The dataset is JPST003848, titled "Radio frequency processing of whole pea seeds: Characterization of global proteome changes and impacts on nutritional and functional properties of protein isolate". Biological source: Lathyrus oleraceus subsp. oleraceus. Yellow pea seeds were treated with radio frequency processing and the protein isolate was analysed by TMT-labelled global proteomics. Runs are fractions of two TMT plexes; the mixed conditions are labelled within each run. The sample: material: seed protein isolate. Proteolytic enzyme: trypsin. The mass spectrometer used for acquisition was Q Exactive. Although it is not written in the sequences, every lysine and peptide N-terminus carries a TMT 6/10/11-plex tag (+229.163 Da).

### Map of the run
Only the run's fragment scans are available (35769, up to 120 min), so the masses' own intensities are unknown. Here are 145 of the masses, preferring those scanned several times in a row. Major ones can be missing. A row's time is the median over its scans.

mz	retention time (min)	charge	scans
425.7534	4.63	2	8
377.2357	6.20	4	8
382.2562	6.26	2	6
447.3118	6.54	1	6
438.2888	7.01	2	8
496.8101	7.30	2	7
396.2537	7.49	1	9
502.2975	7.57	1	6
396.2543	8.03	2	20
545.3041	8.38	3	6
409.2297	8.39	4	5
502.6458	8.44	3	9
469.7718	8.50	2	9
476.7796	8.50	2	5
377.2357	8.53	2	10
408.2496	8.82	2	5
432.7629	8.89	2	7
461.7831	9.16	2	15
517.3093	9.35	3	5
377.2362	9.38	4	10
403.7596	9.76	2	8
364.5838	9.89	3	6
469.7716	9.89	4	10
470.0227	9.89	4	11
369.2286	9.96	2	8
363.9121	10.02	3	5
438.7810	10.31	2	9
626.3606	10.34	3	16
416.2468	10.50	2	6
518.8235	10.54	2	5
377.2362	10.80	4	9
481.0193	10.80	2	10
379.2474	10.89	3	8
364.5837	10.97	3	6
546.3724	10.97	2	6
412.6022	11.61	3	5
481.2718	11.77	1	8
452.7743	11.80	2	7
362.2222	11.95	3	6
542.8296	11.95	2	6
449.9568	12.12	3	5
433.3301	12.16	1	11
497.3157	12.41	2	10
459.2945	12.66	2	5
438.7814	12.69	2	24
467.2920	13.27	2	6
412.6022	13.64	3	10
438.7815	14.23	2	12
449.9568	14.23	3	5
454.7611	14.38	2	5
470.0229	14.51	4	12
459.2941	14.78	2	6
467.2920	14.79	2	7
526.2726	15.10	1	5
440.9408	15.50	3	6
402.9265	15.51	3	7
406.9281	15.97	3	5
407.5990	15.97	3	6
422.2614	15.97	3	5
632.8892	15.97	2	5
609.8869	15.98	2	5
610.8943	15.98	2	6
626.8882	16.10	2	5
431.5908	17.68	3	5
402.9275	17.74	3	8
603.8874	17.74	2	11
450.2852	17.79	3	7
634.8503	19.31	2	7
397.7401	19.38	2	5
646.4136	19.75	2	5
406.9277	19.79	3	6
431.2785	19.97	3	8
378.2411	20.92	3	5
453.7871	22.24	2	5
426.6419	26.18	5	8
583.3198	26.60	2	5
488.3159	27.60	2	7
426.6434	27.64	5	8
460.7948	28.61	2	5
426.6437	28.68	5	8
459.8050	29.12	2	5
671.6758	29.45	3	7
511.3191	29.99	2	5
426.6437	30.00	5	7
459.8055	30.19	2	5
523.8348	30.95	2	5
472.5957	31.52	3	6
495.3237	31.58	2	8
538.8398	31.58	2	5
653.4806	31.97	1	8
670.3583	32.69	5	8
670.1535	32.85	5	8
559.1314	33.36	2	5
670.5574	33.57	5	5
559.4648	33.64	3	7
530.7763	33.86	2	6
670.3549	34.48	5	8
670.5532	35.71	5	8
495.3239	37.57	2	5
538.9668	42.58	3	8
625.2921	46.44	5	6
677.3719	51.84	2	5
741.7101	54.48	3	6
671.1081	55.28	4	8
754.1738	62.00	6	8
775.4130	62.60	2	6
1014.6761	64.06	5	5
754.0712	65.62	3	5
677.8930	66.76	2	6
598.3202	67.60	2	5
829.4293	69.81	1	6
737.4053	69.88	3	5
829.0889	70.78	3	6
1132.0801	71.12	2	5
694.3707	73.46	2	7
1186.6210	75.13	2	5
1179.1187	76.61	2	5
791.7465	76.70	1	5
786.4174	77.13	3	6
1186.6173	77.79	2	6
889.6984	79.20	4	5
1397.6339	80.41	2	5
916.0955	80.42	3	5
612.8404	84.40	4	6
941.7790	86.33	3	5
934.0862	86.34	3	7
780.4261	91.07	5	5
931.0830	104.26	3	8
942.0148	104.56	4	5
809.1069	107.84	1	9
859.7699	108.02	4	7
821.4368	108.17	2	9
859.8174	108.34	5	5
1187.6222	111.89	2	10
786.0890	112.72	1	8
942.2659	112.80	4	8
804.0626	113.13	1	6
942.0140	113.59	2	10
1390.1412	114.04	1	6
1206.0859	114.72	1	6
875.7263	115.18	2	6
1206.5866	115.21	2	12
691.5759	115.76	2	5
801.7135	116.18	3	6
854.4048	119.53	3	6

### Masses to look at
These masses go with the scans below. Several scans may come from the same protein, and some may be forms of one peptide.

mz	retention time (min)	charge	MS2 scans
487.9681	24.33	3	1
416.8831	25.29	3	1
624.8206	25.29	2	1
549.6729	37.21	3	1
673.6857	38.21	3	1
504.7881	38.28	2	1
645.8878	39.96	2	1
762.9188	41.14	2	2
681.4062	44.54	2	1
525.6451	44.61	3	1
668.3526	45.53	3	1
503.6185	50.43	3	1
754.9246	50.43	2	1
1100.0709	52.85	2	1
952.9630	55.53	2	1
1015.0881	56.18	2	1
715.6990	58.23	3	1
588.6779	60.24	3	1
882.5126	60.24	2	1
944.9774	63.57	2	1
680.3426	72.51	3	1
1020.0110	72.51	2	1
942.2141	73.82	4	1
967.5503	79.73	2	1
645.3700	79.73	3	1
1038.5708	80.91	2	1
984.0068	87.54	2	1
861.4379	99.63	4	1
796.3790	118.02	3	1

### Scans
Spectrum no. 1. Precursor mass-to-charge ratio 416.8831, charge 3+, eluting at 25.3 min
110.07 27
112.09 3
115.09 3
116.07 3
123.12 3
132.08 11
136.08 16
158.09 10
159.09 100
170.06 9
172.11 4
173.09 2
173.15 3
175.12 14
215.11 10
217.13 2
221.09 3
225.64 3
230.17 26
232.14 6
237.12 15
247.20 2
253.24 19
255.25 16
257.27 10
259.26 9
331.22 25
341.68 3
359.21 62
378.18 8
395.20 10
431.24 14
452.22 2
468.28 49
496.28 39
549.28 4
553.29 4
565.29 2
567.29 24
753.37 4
Peak assignments:
175.12 → y1+
232.14 → y2+
395.20 → y3+
567.29 → y5+
753.37 → y6+
359.21 → b1+
496.28 → b2+
341.68 → b3++
158.09 → y1-NH3+
215.11 → y2-NH3+
378.18 → y3-NH3+
549.28 → y5-H2O+
331.22 → a1+
468.28 → a2+
173.09 → int. AT
221.09 → int. YG
110.07 → Imm-H
112.09 → Imm-R-NH3
136.08 → Imm-Y
159.09 → Imm-W
230.17 → tag ion
Possible sequences:
1) EHWATYGR [99%]
From: Phosphoglucomutase, chloroplastic (PGMP, Q9SM59)

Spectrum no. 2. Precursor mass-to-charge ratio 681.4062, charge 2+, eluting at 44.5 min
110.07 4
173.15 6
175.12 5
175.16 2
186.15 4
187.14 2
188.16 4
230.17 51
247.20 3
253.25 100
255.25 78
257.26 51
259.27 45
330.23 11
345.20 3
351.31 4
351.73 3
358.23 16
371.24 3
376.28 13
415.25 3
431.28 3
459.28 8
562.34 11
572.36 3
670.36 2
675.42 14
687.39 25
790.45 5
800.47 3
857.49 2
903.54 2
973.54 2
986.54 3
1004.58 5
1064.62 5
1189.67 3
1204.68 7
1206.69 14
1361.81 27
Peak assignments:
376.28 → y1+
562.34 → y3+
675.42 → y4+
790.45 → y5+
903.54 → y6+
1004.58 → y7+
358.23 → b1+
459.28 → b2+
572.36 → b3+
687.39 → b4+
800.47 → b5+
857.49 → b6+
986.54 → b7+
670.36 → b4-NH3+
330.23 → a1+
431.28 → a2+
1361.81 → parent+
230.17 → tag ion
Possible sequences:
1) QTLDLGEK [99%]
From: Selenium-binding protein 2 (KIW84_052951, A0A9D5AFY2)

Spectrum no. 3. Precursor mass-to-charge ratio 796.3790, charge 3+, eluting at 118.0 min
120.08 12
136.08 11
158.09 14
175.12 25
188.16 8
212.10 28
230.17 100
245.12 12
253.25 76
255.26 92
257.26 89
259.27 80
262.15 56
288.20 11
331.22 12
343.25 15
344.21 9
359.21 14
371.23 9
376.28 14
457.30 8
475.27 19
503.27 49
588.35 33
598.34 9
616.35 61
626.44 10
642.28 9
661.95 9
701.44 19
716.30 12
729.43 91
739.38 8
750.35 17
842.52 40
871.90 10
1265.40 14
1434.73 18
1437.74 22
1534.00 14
Peak assignments: nothing assigned
Possible sequences: not identified

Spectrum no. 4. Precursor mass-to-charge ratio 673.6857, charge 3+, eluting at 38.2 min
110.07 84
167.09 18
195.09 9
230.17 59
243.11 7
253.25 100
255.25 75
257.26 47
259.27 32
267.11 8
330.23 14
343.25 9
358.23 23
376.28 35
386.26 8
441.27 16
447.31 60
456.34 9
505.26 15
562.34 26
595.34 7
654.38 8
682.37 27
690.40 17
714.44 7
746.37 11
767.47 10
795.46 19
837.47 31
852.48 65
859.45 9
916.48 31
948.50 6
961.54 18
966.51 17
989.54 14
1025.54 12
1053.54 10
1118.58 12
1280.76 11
Peak assignments:
376.28 → y1+
447.31 → y2+
562.34 → y3+
690.40 → y4+
837.47 → y5+
966.51 → y6+
358.23 → b1+
505.26 → b2+
746.37 → b5+
859.45 → b6+
916.48 → b7+
1053.54 → b8+
948.50 → y6-H2O+
441.27 → b2-CH4SO+
595.34 → b4-CH4SO+
682.37 → b5-CH4SO+
795.46 → b6-CH4SO+
852.48 → b7-CH4SO+
989.54 → b8-CH4SO+
1118.58 → b9-CH4SO+
330.23 → a1+
1025.54 → a8+
110.07 → Imm-H
230.17 → tag ion
Possible sequences:
1) QM[Oxidation]PGSLGHEFQDAK [99%]
From: Alpha-galactosidase (KIW84_033899, A0A9D4XZU2)

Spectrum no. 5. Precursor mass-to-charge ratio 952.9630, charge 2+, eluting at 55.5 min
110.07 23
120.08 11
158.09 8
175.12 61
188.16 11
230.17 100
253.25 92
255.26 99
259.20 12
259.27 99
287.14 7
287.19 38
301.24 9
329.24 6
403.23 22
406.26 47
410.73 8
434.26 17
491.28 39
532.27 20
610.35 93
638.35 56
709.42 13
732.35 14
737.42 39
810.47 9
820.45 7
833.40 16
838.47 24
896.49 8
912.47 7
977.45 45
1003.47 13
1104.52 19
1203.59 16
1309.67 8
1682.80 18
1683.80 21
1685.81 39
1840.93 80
Peak assignments:
175.12 → y1+
403.23 → y3+
532.27 → y4+
732.35 → y6+
833.40 → y7+
287.19 → b1+
434.26 → b2+
491.28 → b3+
638.35 → b4+
737.42 → b5+
838.47 → b6+
158.09 → y1-NH3+
287.14 → y2-NH3+
1003.47 → y9-CH4SO+
1104.52 → y10-CH4SO+
1203.59 → y11-CH4SO+
820.45 → b6-H2O+
1309.67 → b11-CH4SO+
259.20 → a1+
406.26 → a2+
610.35 → a4+
709.42 → a5+
810.47 → a6+
120.08 → Imm-F
230.17 → tag ion
Possible sequences:
1) GFGFVTM[Oxidation]STAEEVER [90%]
From: RNA-binding protein cp31b (KIW84_041942, A0A9D4XD05)

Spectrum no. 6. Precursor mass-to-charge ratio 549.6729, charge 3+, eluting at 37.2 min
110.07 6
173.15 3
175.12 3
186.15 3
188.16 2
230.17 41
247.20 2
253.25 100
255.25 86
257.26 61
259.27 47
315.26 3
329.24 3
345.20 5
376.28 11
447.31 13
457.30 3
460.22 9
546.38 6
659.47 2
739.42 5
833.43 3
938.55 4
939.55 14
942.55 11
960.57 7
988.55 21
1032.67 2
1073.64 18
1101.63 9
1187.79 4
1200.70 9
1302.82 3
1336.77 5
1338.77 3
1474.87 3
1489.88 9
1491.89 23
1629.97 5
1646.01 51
Peak assignments:
376.28 → y1+
447.31 → y2+
546.38 → y3+
659.47 → y4+
1187.79 → y7+
1302.82 → y8+
345.20 → b1+
460.22 → b2+
988.55 → b5+
1101.63 → b6+
1200.70 → b7+
1073.64 → a6+
230.17 → tag ion
Possible sequences:
1) DDKGNLVAK [90%]
From: Alpha-galactosidase (KIW84_033899, A0A9D4XZU2)

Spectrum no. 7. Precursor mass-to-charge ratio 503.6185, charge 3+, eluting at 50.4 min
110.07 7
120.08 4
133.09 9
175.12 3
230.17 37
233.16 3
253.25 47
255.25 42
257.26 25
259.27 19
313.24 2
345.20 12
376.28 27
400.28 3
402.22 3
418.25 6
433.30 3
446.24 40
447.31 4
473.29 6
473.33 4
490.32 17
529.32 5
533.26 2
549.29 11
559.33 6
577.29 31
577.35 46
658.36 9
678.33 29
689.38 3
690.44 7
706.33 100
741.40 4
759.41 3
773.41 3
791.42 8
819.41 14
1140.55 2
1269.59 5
Peak assignments:
376.28 → y1+
490.32 → y2+
577.35 → y3+
690.44 → y4+
345.20 → b1+
446.24 → b2+
577.29 → b3+
706.33 → b4+
819.41 → b5+
473.29 → y2-NH3+
418.25 → a2+
549.29 → a3+
678.33 → a4+
791.42 → a5+
230.17 → tag ion
Possible sequences:
1) DTMEIISNK [99%]
From: Alpha-galactosidase (KIW84_033899, A0A9D4XZU2)

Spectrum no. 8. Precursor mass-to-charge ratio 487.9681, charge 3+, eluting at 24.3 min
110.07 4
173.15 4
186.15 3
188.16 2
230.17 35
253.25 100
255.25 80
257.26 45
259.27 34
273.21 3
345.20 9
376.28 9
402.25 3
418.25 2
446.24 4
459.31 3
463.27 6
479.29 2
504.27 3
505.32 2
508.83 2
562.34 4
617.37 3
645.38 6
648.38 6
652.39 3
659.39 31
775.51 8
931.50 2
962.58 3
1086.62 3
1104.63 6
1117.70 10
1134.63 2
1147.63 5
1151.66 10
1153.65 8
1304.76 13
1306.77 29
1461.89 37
Peak assignments:
376.28 → y1+
505.32 → y2+
562.34 → y3+
659.39 → y4+
508.83 → y5++
1117.70 → y6+
345.20 → b1+
446.24 → b2+
402.25 → b3++
479.29 → b5++
1086.62 → b6+
418.25 → a2+
775.51 → a3+
1461.89 → parent+
230.17 → tag ion
Possible sequences:
1) DTKPGEK [99%]
From: Phosphoglucomutase, chloroplastic (PGMP, Q9SM59)

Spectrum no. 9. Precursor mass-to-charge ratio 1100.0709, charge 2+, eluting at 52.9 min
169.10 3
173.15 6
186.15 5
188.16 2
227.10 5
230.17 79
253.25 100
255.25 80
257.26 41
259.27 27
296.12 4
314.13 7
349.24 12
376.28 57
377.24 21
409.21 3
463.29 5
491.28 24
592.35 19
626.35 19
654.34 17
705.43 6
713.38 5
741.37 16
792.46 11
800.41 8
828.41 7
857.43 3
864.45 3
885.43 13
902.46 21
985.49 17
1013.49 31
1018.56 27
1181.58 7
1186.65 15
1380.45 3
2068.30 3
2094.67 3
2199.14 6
Peak assignments:
376.28 → y1+
592.35 → y3+
705.43 → y4+
792.46 → y5+
1018.56 → y7+
1186.65 → y9+
377.24 → b1+
491.28 → b2+
654.34 → b3+
741.37 → b4+
828.41 → b5+
885.43 → b6+
1013.49 → b7+
1181.58 → b9+
349.24 → a1+
463.29 → a2+
626.35 → a3+
713.38 → a4+
800.41 → a5+
857.43 → a6+
985.49 → a7+
169.10 → int. PA
227.10 → int. PE
296.12 → int. PES-H2O
314.13 → int. PES
230.17 → tag ion
Possible sequences:
1) FNYSSGQPAPESITDK [99%]
From: Phosphoglucomutase, chloroplastic (PGMP, Q9SM59)

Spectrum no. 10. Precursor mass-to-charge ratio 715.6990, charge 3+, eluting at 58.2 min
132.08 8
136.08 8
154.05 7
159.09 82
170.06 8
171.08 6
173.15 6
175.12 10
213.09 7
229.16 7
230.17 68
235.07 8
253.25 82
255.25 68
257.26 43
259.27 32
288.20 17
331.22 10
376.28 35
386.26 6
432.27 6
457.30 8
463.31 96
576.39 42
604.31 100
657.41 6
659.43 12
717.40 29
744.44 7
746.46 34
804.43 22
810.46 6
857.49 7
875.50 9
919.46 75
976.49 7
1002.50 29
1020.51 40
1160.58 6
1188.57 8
Peak assignments:
376.28 → y1+
463.31 → y2+
576.39 → y3+
810.46 → y5+
331.22 → b1+
432.27 → b2+
604.31 → b4+
717.40 → b5+
804.43 → b6+
919.46 → b7+
1020.51 → b8+
659.43 → y4-CH4SO+
746.46 → y5-CH4SO+
875.50 → y6-CH4SO+
1002.50 → b8-H2O+
1188.57 → b9-H2O+
235.07 → int. SM[Oxidation]
159.09 → Imm-W
230.17 → tag ion
Possible sequences:
1) TTGDISDTWESM[Oxidation]ISK [99%]
From: Alpha-galactosidase (KIW84_033899, A0A9D4XZU2)

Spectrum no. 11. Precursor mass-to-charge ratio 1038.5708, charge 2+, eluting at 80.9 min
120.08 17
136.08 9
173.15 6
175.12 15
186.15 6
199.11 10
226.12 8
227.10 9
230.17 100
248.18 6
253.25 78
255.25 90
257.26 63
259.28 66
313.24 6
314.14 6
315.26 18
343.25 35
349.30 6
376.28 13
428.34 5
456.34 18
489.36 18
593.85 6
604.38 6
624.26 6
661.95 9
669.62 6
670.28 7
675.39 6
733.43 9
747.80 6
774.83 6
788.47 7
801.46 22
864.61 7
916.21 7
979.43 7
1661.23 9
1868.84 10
Peak assignments:
376.28 → y1+
489.36 → y2+
604.38 → y3+
733.43 → y4+
343.25 → b1+
456.34 → b2+
801.46 → b5+
315.26 → a1+
428.34 → a2+
230.17 → tag ion
Possible sequences:
1) LLTEDWEGAVEDLK [90%]
From: DnaJ sub C member 3 (KIW84_031668, A0A9D4XVX4)

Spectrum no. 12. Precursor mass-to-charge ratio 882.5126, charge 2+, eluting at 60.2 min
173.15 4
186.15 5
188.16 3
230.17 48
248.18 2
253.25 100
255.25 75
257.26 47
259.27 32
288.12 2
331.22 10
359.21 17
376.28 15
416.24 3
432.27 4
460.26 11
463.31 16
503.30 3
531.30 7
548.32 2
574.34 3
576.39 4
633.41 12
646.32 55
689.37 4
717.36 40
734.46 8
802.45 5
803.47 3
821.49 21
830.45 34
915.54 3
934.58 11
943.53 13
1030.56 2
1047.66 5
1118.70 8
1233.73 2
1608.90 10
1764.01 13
Peak assignments:
376.28 → y1+
463.31 → y2+
576.39 → y3+
633.41 → y4+
734.46 → y5+
821.49 → y6+
934.58 → y7+
1047.66 → y8+
1118.70 → y9+
1233.73 → y10+
359.21 → b1+
460.26 → b2+
531.30 → b3+
646.32 → b4+
717.36 → b5+
830.45 → b6+
943.53 → b7+
1030.56 → b8+
331.22 → a1+
432.27 → a2+
503.30 → a3+
689.37 → a5+
802.45 → a6+
915.54 → a7+
1764.01 → parent+
288.12 → int. TAD
230.17 → tag ion
Possible sequences:
1) ETADALISTGLSK [99%]
From: Alpha-galactosidase (KIW84_033899, A0A9D4XZU2)

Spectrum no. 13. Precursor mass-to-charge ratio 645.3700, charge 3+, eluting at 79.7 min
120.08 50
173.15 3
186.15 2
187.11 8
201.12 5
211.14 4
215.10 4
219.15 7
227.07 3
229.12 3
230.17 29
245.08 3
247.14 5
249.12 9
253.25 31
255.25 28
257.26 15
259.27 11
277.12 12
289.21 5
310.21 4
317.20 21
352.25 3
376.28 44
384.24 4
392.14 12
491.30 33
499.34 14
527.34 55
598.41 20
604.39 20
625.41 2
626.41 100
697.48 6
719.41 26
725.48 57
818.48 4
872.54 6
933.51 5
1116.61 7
Peak assignments:
376.28 → y1+
491.30 → y2+
604.39 → y3+
719.41 → y4+
818.48 → y5+
933.51 → y6+
317.20 → b1+
527.34 → b3+
626.41 → b4+
725.48 → b5+
872.54 → b6+
1116.61 → b8+
289.21 → a1+
499.34 → a3+
598.41 → a4+
697.48 → a5+
187.11 → int. DV-CO
201.12 → int. DL-CO
211.14 → int. PL
215.10 → int. DV
219.15 → int. VF-CO
227.07 → int. ED-H2O
229.12 → int. DL
245.08 → int. ED
247.14 → int. VF
249.12 → int. FE-CO
277.12 → int. FE
310.21 → int. PLV
392.14 → int. FED
120.08 → Imm-F
230.17 → tag ion
Possible sequences:
1) SPLVVFEDVDLDK [99%]
From: Aminoaldehyde dehydrogenase 2, peroxisomal (AMADH2, Q93YB2) (or a close relative)

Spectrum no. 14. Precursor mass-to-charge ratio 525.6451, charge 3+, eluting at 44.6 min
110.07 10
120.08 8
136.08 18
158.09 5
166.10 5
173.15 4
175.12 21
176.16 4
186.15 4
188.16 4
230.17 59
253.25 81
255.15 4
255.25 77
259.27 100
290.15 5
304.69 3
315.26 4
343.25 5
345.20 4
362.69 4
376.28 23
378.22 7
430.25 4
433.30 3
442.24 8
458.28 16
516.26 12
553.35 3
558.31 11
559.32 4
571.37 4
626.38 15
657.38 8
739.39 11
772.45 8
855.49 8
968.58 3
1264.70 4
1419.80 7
Peak assignments:
175.12 → y1+
290.15 → y2+
559.32 → y7++
343.25 → b1+
458.28 → b2+
571.37 → b3+
158.09 → y1-NH3+
553.35 → b3-H2O+
315.26 → a1+
230.17 → tag ion
Possible sequences:
1) IDIVEKEDR [90%]
From: Saposin B-type domain-containing protein (KIW84_011263, A0A9D4YM86)

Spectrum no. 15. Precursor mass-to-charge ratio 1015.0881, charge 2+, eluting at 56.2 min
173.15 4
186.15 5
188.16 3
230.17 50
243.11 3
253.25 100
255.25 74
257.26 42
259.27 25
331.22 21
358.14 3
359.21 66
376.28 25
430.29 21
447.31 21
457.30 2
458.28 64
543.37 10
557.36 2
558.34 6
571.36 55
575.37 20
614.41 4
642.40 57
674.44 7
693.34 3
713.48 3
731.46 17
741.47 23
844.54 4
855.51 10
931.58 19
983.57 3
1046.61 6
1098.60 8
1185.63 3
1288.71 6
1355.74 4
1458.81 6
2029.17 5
Peak assignments:
376.28 → y1+
447.31 → y2+
575.37 → y3+
674.44 → y4+
731.46 → y5+
844.54 → y6+
931.58 → y7+
1046.61 → y8+
1288.71 → y10+
1458.81 → y12+
359.21 → b1+
458.28 → b2+
571.36 → b3+
642.40 → b4+
741.47 → b5+
855.51 → b6+
983.57 → b7+
1098.60 → b8+
1185.63 → b9+
1355.74 → b11+
557.36 → y3-H2O+
558.34 → y3-NH3+
331.22 → a1+
430.29 → a2+
543.37 → a3+
614.41 → a4+
713.48 → a5+
2029.17 → parent+
243.11 → int. NQ
358.14 → int. NQD
230.17 → tag ion
Possible sequences:
1) EVIAVNQDSLGVQAK [99%]
From: Alpha-galactosidase (KIW84_033899, A0A9D4XZU2)

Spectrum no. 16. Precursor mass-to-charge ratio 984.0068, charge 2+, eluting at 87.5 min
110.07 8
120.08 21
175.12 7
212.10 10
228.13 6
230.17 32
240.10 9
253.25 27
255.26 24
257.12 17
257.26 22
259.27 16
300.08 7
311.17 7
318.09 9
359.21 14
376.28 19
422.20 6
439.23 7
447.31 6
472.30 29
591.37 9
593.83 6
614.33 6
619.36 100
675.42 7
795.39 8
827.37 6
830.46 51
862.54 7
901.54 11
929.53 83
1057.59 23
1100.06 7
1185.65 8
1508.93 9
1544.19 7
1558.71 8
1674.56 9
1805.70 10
Peak assignments:
359.21 → b1+
472.30 → b2+
619.36 → b3+
830.46 → b5+
929.53 → b6+
1057.59 → b7+
1185.65 → b8+
591.37 → a3+
901.54 → a6+
212.10 → int. PN
228.13 → int. VQ
257.12 → int. QQ
300.08 → int. DSD-H2O
311.17 → int. PNV
318.09 → int. DSD
439.23 → int. PNVQ
120.08 → Imm-F
230.17 → tag ion
Possible sequences:
1) EIFPNVQQIDSDVFS [80%]
From: Uncharacterized protein (KIW84_070454, A0A9D4VHK7), if the peptide is right

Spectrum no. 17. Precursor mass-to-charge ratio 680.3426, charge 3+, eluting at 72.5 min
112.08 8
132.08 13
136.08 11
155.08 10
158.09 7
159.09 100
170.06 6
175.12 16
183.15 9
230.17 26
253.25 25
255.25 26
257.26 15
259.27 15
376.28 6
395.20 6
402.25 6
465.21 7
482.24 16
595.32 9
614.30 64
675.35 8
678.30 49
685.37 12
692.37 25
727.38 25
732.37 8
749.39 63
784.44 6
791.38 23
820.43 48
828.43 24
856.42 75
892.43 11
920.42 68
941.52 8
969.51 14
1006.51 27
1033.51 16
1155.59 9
Peak assignments:
175.12 → y1+
395.20 → y3+
482.24 → y4+
595.32 → y5+
692.37 → y6+
749.39 → y7+
820.43 → y8+
1006.51 → y9+
678.30 → b4+
791.38 → b5+
920.42 → b6+
1033.51 → b7+
158.09 → y1-NH3+
465.21 → y4-NH3+
675.35 → y6-NH3+
732.37 → y7-NH3+
614.30 → b4-CH4SO+
727.38 → b5-CH4SO+
856.42 → b6-CH4SO+
969.51 → b7-CH4SO+
1155.59 → b8-CH4SO+
892.43 → a6+
155.08 → int. GP
136.08 → Imm-Y
159.09 → Imm-W
230.17 → tag ion
Possible sequences:
1) M[Oxidation]EGDLEIWAGPLSGYR [99%]
From: Alpha-galactosidase (KIW84_033899, A0A9D4XZU2)

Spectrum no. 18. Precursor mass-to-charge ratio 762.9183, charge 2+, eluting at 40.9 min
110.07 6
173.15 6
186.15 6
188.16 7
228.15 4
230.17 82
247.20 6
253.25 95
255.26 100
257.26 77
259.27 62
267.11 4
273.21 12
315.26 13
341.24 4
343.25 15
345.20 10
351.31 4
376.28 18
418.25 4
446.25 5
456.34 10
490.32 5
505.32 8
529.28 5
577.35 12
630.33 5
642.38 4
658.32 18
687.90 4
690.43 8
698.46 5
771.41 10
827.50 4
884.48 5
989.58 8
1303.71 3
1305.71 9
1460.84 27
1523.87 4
Against scan 7, the neutral mass is about 15.99 Da heavier. Recurring here: scan 7's b1+, b2+, y1+, y2+, y3+ and y4+.
Peak assignments:
376.28 → y1+
490.32 → y2+
577.35 → y3+
690.43 → y4+
345.20 → b1+
446.25 → b2+
529.28 → b3-CH4SO+
658.32 → b4-CH4SO+
771.41 → b5-CH4SO+
418.25 → a2+
230.17 → tag ion
Possible sequences:
1) DTM[Oxidation]EIISNK [90%]
From: Alpha-galactosidase (KIW84_033899, A0A9D4XZU2)

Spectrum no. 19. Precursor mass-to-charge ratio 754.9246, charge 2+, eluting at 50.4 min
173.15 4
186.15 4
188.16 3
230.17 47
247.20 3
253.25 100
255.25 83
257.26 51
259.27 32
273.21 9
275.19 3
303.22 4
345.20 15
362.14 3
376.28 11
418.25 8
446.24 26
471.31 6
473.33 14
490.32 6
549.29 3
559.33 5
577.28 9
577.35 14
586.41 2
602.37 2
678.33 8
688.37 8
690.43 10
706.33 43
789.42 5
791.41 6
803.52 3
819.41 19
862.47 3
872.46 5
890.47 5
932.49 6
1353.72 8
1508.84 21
The same neutral mass as scan 7, at another charge and at about the same time. The peaks in common include scan 7's b2+, b3+, b4+, b5+, y1+, y2+, y3+ and y4+.
Peak assignments:
376.28 → y1+
490.32 → y2+
577.35 → y3+
690.43 → y4+
803.52 → y5+
345.20 → b1+
446.24 → b2+
577.28 → b3+
706.33 → b4+
819.41 → b5+
932.49 → b6+
418.25 → a2+
549.29 → a3+
678.33 → a4+
791.41 → a5+
1508.84 → parent+
362.14 → int. TME
230.17 → tag ion
Possible sequences:
1) DTMEIISNK [99%]
From: Alpha-galactosidase (KIW84_033899, A0A9D4XZU2)

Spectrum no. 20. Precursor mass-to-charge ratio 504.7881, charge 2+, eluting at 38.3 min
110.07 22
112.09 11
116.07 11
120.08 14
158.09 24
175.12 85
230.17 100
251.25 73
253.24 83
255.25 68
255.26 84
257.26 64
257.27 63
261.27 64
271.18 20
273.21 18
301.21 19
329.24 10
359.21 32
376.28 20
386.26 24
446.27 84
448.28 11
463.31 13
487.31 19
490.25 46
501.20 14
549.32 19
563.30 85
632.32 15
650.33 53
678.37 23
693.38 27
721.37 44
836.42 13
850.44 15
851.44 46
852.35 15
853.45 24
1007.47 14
Peak assignments:
175.12 → y1+
446.27 → y4+
301.21 → b1+
448.28 → b2+
563.30 → b3+
650.33 → b4+
721.37 → b5+
158.09 → y1-NH3+
271.18 → y2-NH3+
632.32 → b4-H2O+
273.21 → a1+
693.38 → a5+
112.09 → Imm-R-NH3
120.08 → Imm-F
230.17 → tag ion
Possible sequences:
1) AFDSALR [99%]
From: RNA-binding protein cp31b (KIW84_041942, A0A9D4XD05)

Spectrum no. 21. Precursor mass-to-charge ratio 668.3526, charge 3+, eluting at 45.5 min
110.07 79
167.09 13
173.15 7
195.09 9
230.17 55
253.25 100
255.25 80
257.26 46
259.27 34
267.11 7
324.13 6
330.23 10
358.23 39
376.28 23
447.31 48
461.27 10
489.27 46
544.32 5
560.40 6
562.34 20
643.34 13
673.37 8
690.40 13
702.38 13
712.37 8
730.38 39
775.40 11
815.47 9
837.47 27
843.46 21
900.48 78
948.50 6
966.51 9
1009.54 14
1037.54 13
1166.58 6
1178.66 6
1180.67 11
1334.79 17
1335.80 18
Relative to scan 4, this peptide measures about 16.00 Da lighter. Shared peaks include that scan's b1+, y1+, y2+, y3+, y4+, y5+ and y6+. Shifted by that mass: that scan's b2+ to 489.27, b5+ to 730.38, b6+ to 843.46, b7+ to 900.48, b8+ to 1037.54.
Peak assignments:
376.28 → y1+
447.31 → y2+
562.34 → y3+
690.40 → y4+
837.47 → y5+
966.51 → y6+
358.23 → b1+
489.27 → b2+
643.34 → b4+
730.38 → b5+
843.46 → b6+
900.48 → b7+
1037.54 → b8+
1166.58 → b9+
673.37 → y4-NH3+
948.50 → y6-H2O+
712.37 → b5-H2O+
330.23 → a1+
461.27 → a2+
702.38 → a5+
815.47 → a6+
1009.54 → a8+
167.09 → int. GH-CO
195.09 → int. GH
267.11 → int. HE
324.13 → int. GHE
110.07 → Imm-H
230.17 → tag ion
Possible sequences:
1) QMPGSLGHEFQDAK [99%]
From: Alpha-galactosidase (KIW84_033899, A0A9D4XZU2)

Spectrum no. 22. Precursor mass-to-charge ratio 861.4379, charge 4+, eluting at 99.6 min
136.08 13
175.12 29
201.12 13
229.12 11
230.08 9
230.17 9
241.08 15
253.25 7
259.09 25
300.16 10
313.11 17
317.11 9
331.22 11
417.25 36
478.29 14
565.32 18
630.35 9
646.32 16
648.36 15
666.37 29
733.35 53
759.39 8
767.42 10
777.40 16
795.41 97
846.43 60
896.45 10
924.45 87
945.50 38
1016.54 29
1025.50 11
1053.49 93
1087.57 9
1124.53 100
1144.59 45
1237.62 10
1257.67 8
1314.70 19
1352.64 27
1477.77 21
Peak assignments:
175.12 → y1+
417.25 → y3+
646.32 → y5+
733.35 → y6+
846.43 → y7+
945.50 → y8+
1016.54 → y9+
1087.57 → y10+
1144.59 → y11+
1257.67 → y12+
1314.70 → y13+
1477.77 → y14+
331.22 → b1+
478.29 → b2+
565.32 → b3+
666.37 → b4+
795.41 → b5+
924.45 → b6+
1053.49 → b7+
1124.53 → b8+
1237.62 → b9+
1352.64 → b10+
648.36 → b4-H2O+
777.40 → b5-H2O+
767.42 → a5+
896.45 → a6+
1025.50 → a7+
201.12 → int. TV
229.12 → int. ID
230.08 → int. ND
241.08 → int. EE-H2O
259.09 → int. EE
300.16 → int. AID
317.11 → int. SND
136.08 → Imm-Y
230.17 → tag ion
Possible sequences:
1) TFSTEEEAIDLANDTVYGLGAAVISNDLER [90%]
From: Aminoaldehyde dehydrogenase 2, peroxisomal (AMADH2, Q93YB2)

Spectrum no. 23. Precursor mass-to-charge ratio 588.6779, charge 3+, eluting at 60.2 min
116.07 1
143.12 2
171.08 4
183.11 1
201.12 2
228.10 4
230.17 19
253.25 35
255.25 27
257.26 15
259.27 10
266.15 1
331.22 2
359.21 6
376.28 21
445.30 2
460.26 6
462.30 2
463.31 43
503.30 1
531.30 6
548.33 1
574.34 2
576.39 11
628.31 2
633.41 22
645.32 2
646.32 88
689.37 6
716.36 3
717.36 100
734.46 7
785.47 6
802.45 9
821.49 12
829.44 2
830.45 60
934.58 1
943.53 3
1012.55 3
The same neutral mass as scan 12, in a different charge state and at about the same time. Shared peaks include that scan's b7+, y1+, y2+, y3+, y4+, y5+, y6+ and y7+.
Peak assignments:
376.28 → y1+
463.31 → y2+
576.39 → y3+
633.41 → y4+
734.46 → y5+
821.49 → y6+
934.58 → y7+
359.21 → b1+
460.26 → b2+
531.30 → b3+
646.32 → b4+
717.36 → b5+
830.45 → b6+
943.53 → b7+
445.30 → y2-H2O+
628.31 → b4-H2O+
1012.55 → b8-H2O+
331.22 → a1+
503.30 → a3+
689.37 → a5+
802.45 → a6+
183.11 → int. IS-H2O
201.12 → int. IS
230.17 → tag ion
Possible sequences:
1) ETADALISTGLSK [99%]
From: Alpha-galactosidase (KIW84_033899, A0A9D4XZU2)

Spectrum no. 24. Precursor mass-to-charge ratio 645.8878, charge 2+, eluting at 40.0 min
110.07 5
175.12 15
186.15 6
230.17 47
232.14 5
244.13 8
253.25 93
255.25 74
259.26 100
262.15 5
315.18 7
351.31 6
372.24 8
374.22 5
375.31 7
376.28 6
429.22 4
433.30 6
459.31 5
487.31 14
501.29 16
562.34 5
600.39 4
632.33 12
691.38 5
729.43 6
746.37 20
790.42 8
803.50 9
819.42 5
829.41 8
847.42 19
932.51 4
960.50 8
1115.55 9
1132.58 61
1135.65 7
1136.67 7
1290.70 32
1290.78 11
Peak assignments:
376.28 → y1+
433.30 → y2+
562.34 → y3+
691.38 → y4+
374.22 → b2+
487.31 → b3+
600.39 → b4+
729.43 → b5+
459.31 → a3+
230.17 → tag ion
Possible sequences:
1) SGLIEEGK [90%]
From: glutamine--tRNA ligase (KIW84_066056, A0A9D4WII4)

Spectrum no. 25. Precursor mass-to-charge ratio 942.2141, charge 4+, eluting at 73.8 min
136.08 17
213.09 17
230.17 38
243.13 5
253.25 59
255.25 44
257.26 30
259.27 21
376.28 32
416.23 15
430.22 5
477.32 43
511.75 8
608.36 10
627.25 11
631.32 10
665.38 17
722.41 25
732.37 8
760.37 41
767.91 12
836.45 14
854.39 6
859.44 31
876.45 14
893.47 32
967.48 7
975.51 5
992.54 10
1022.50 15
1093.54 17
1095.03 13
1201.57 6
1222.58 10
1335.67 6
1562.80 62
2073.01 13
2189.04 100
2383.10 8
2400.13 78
Peak assignments:
376.28 → y1+
477.32 → y2+
608.36 → y3+
665.38 → y4+
722.41 → y5+
836.45 → y6+
893.47 → y7+
992.54 → y8+
416.23 → b2+
631.32 → b4+
760.37 → b5+
859.44 → b6+
1022.50 → b7+
1093.54 → b8+
1222.58 → b9+
1335.67 → b10+
1562.80 → b12+
2189.04 → b18+
1095.03 → b18++
876.45 → y7-NH3+
975.51 → y8-NH3+
2383.10 → b20-H2O+
732.37 → a5+
213.09 → int. DP
243.13 → int. EL
627.25 → int. PGGWND
136.08 → Imm-Y
230.17 → tag ion
Possible sequences:
1) ADTNEVYAELARPGGWNDPDMLEVGNGGMTK [99%]
From: Alpha-galactosidase (KIW84_033899, A0A9D4XZU2)

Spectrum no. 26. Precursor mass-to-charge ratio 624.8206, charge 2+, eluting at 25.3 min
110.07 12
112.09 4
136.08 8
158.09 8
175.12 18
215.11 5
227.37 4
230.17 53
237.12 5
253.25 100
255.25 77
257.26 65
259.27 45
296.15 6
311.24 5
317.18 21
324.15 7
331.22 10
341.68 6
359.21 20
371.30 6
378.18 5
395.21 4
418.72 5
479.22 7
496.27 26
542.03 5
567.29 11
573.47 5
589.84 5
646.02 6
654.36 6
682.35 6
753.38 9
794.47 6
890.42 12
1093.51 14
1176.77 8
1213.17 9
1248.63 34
The same neutral mass as scan 1, at another charge and at about the same time. Recurring here: that scan's b1+, b2+, y1+, y3+ and y5+.
Peak assignments:
175.12 → y1+
395.21 → y3+
567.29 → y5+
890.42 → y7+
359.21 → b1+
496.27 → b2+
682.35 → b3+
753.38 → b4+
158.09 → y1-NH3+
215.11 → y2-NH3+
378.18 → y3-NH3+
479.22 → y4-NH3+
418.72 → b5-H2O++
331.22 → a1+
654.36 → a3+
1248.63 → parent+
110.07 → Imm-H
112.09 → Imm-R-NH3
136.08 → Imm-Y
230.17 → tag ion
Possible sequences:
1) EHWATYGR [99%]
From: Phosphoglucomutase, chloroplastic (PGMP, Q9SM59)

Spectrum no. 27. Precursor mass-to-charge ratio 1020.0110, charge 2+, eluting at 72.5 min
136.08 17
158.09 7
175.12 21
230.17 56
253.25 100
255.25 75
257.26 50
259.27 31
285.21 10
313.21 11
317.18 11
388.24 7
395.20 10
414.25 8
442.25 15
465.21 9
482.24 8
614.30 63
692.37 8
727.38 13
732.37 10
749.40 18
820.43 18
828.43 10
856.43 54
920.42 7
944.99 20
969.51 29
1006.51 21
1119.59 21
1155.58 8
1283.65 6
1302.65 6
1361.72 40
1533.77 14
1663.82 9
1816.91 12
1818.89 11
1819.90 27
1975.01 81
The same neutral mass as scan 17, in a different charge state and at about the same time. Shared peaks include scan 17's b6+, y1+, y3+, y4+, y6+, y7+, y8+ and y9+.
Peak assignments:
175.12 → y1+
395.20 → y3+
482.24 → y4+
692.37 → y6+
749.40 → y7+
820.43 → y8+
1006.51 → y9+
1119.59 → y10+
1361.72 → y12+
1533.77 → y14+
920.42 → b6+
158.09 → y1-NH3+
465.21 → y4-NH3+
732.37 → y7-NH3+
442.25 → b2-CH4SO+
614.30 → b4-CH4SO+
727.38 → b5-CH4SO+
856.43 → b6-CH4SO+
969.51 → b7-CH4SO+
1155.58 → b8-CH4SO+
1283.65 → b10-CH4SO+
136.08 → Imm-Y
230.17 → tag ion
Possible sequences:
1) M[Oxidation]EGDLEIWAGPLSGYR [99%]
From: Alpha-galactosidase (KIW84_033899, A0A9D4XZU2)

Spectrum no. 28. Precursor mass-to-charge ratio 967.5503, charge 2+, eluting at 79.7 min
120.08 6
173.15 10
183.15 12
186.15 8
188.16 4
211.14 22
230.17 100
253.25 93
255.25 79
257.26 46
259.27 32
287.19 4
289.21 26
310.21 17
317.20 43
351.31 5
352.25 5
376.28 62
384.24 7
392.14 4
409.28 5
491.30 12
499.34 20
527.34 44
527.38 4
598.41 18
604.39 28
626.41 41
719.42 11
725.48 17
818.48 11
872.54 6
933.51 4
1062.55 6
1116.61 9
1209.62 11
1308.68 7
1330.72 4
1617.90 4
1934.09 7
Same neutral mass as scan 13, in a different charge state and at about the same time. Recurring here: that scan's b6+, b8+, y1+, y2+, y3+, y4+, y5+ and y6+.
Peak assignments:
376.28 → y1+
491.30 → y2+
604.39 → y3+
719.42 → y4+
818.48 → y5+
933.51 → y6+
1062.55 → y7+
1209.62 → y8+
1308.68 → y9+
1617.90 → y12+
317.20 → b1+
527.34 → b3+
626.41 → b4+
725.48 → b5+
872.54 → b6+
1116.61 → b8+
1330.72 → b10+
289.21 → a1+
499.34 → a3+
598.41 → a4+
1934.09 → parent+
183.15 → int. PL-CO
211.14 → int. PL
310.21 → int. PLV
392.14 → int. FED
409.28 → int. PLVV
120.08 → Imm-F
230.17 → tag ion
Possible sequences:
1) SPLVVFEDVDLDK [99%]
From: Aminoaldehyde dehydrogenase 2, peroxisomal (AMADH2, Q93YB2) (or a close relative)

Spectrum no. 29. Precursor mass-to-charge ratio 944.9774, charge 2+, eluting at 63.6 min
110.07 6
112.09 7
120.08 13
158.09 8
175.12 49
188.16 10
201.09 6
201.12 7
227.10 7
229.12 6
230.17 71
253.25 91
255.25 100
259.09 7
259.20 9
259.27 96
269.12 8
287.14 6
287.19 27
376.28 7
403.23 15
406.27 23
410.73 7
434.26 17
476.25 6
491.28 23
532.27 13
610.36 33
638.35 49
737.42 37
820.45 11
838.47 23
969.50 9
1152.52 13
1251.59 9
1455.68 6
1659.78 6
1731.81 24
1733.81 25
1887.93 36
Compared with scan 5, the neutral mass is about 15.97 Da lighter. Shared peaks include scan 5's b2+, b3+, b4+, b5+, b6+, y1+, y3+ and y4+.
Peak assignments:
175.12 → y1+
403.23 → y3+
532.27 → y4+
1152.52 → y10+
1251.59 → y11+
1455.68 → y13+
287.19 → b1+
434.26 → b2+
491.28 → b3+
638.35 → b4+
737.42 → b5+
838.47 → b6+
969.50 → b7+
158.09 → y1-NH3+
287.14 → y2-NH3+
820.45 → b6-H2O+
259.20 → a1+
406.27 → a2+
610.36 → a4+
112.09 → Imm-R-NH3
120.08 → Imm-F
230.17 → tag ion
Possible sequences:
1) GFGFVTMSTAEEVER [90%]
From: RNA-binding protein cp31b (KIW84_041942, A0A9D4XD05)

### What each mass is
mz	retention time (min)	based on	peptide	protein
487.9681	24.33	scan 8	DTKPGEK	PGMP
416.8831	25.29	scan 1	EHWATYGR	PGMP
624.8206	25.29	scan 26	EHWATYGR	PGMP
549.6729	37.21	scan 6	DDKGNLVAK	Alpha-galactosidase (A0A9D4XZU2)
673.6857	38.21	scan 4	QM[Oxidation]PGSLGHEFQDAK	Alpha-galactosidase (A0A9D4XZU2)
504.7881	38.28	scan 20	AFDSALR	RNA-binding protein cp31b (A0A9D4XD05)
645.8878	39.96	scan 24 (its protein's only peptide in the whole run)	SGLIEEGK	glutamine--tRNA ligase (A0A9D4WII4) (rests on one peptide)
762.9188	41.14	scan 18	DTM[Oxidation]EIISNK	Alpha-galactosidase (A0A9D4XZU2)
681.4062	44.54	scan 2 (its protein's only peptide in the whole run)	QTLDLGEK	Selenium-binding protein 2 (A0A9D5AFY2) (rests on one peptide)
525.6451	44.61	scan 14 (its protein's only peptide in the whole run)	IDIVEKEDR	Saposin B-type domain-containing protein (A0A9D4YM86) (rests on one peptide)
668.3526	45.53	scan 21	QMPGSLGHEFQDAK	Alpha-galactosidase (A0A9D4XZU2)
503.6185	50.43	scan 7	DTMEIISNK	Alpha-galactosidase (A0A9D4XZU2)
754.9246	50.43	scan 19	DTMEIISNK	Alpha-galactosidase (A0A9D4XZU2)
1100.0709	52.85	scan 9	FNYSSGQPAPESITDK	PGMP
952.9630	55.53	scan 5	GFGFVTM[Oxidation]STAEEVER	RNA-binding protein cp31b (A0A9D4XD05)
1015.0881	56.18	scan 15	EVIAVNQDSLGVQAK	Alpha-galactosidase (A0A9D4XZU2)
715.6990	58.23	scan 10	TTGDISDTWESM[Oxidation]ISK	Alpha-galactosidase (A0A9D4XZU2)
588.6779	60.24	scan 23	ETADALISTGLSK	Alpha-galactosidase (A0A9D4XZU2)
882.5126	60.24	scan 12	ETADALISTGLSK	Alpha-galactosidase (A0A9D4XZU2)
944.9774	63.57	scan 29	GFGFVTMSTAEEVER	RNA-binding protein cp31b (A0A9D4XD05)
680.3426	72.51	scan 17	M[Oxidation]EGDLEIWAGPLSGYR	Alpha-galactosidase (A0A9D4XZU2)
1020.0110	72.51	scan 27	M[Oxidation]EGDLEIWAGPLSGYR	Alpha-galactosidase (A0A9D4XZU2)
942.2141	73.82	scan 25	ADTNEVYAELARPGGWNDPDMLEVGNGGMTK	Alpha-galactosidase (A0A9D4XZU2)
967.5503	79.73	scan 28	SPLVVFEDVDLDK	AMADH2 (or a close relative)
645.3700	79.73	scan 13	SPLVVFEDVDLDK	AMADH2 (or a close relative)
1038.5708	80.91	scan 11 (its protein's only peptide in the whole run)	LLTEDWEGAVEDLK	DnaJ sub C member 3 (A0A9D4XVX4) (rests on one peptide)
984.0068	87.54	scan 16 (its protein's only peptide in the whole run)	EIFPNVQQIDSDVFS (uncertain)	Uncharacterized protein (A0A9D4VHK7), if the peptide is right (rests on one peptide)
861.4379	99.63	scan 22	TFSTEEEAIDLANDTVYGLGAAVISNDLER	AMADH2
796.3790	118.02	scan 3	unlabelled	-

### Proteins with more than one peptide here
- Scans 1, 8, 9 and 26: 3 peptides of Phosphoglucomutase, chloroplastic (PGMP, Q9SM59). These scans cover residues 198-213, 468-474 and 484-491 of its 626 residues.
- Scans 4, 6, 7, 10, 12, 15, 17, 18, 19, 21, 23, 25 and 27: 8 peptides of Alpha-galactosidase (KIW84_033899, A0A9D4XZU2). These scans cover residues 70-82, 100-108, 144-157, 222-267, 296-319 and 323-338 of its 405 residues.
- Scans 5, 20 and 29: 2 peptides of RNA-binding protein cp31b (KIW84_041942, A0A9D4XD05). These scans cover residues 165-179 and 217-223 of its 306 residues.
- Scans 13, 22 and 28: 2 peptides of Aminoaldehyde dehydrogenase 2, peroxisomal (AMADH2, Q93YB2). These scans cover residues 265-277 and 403-432 of its 503 residues. 1 of the peptides could also come from a close relative.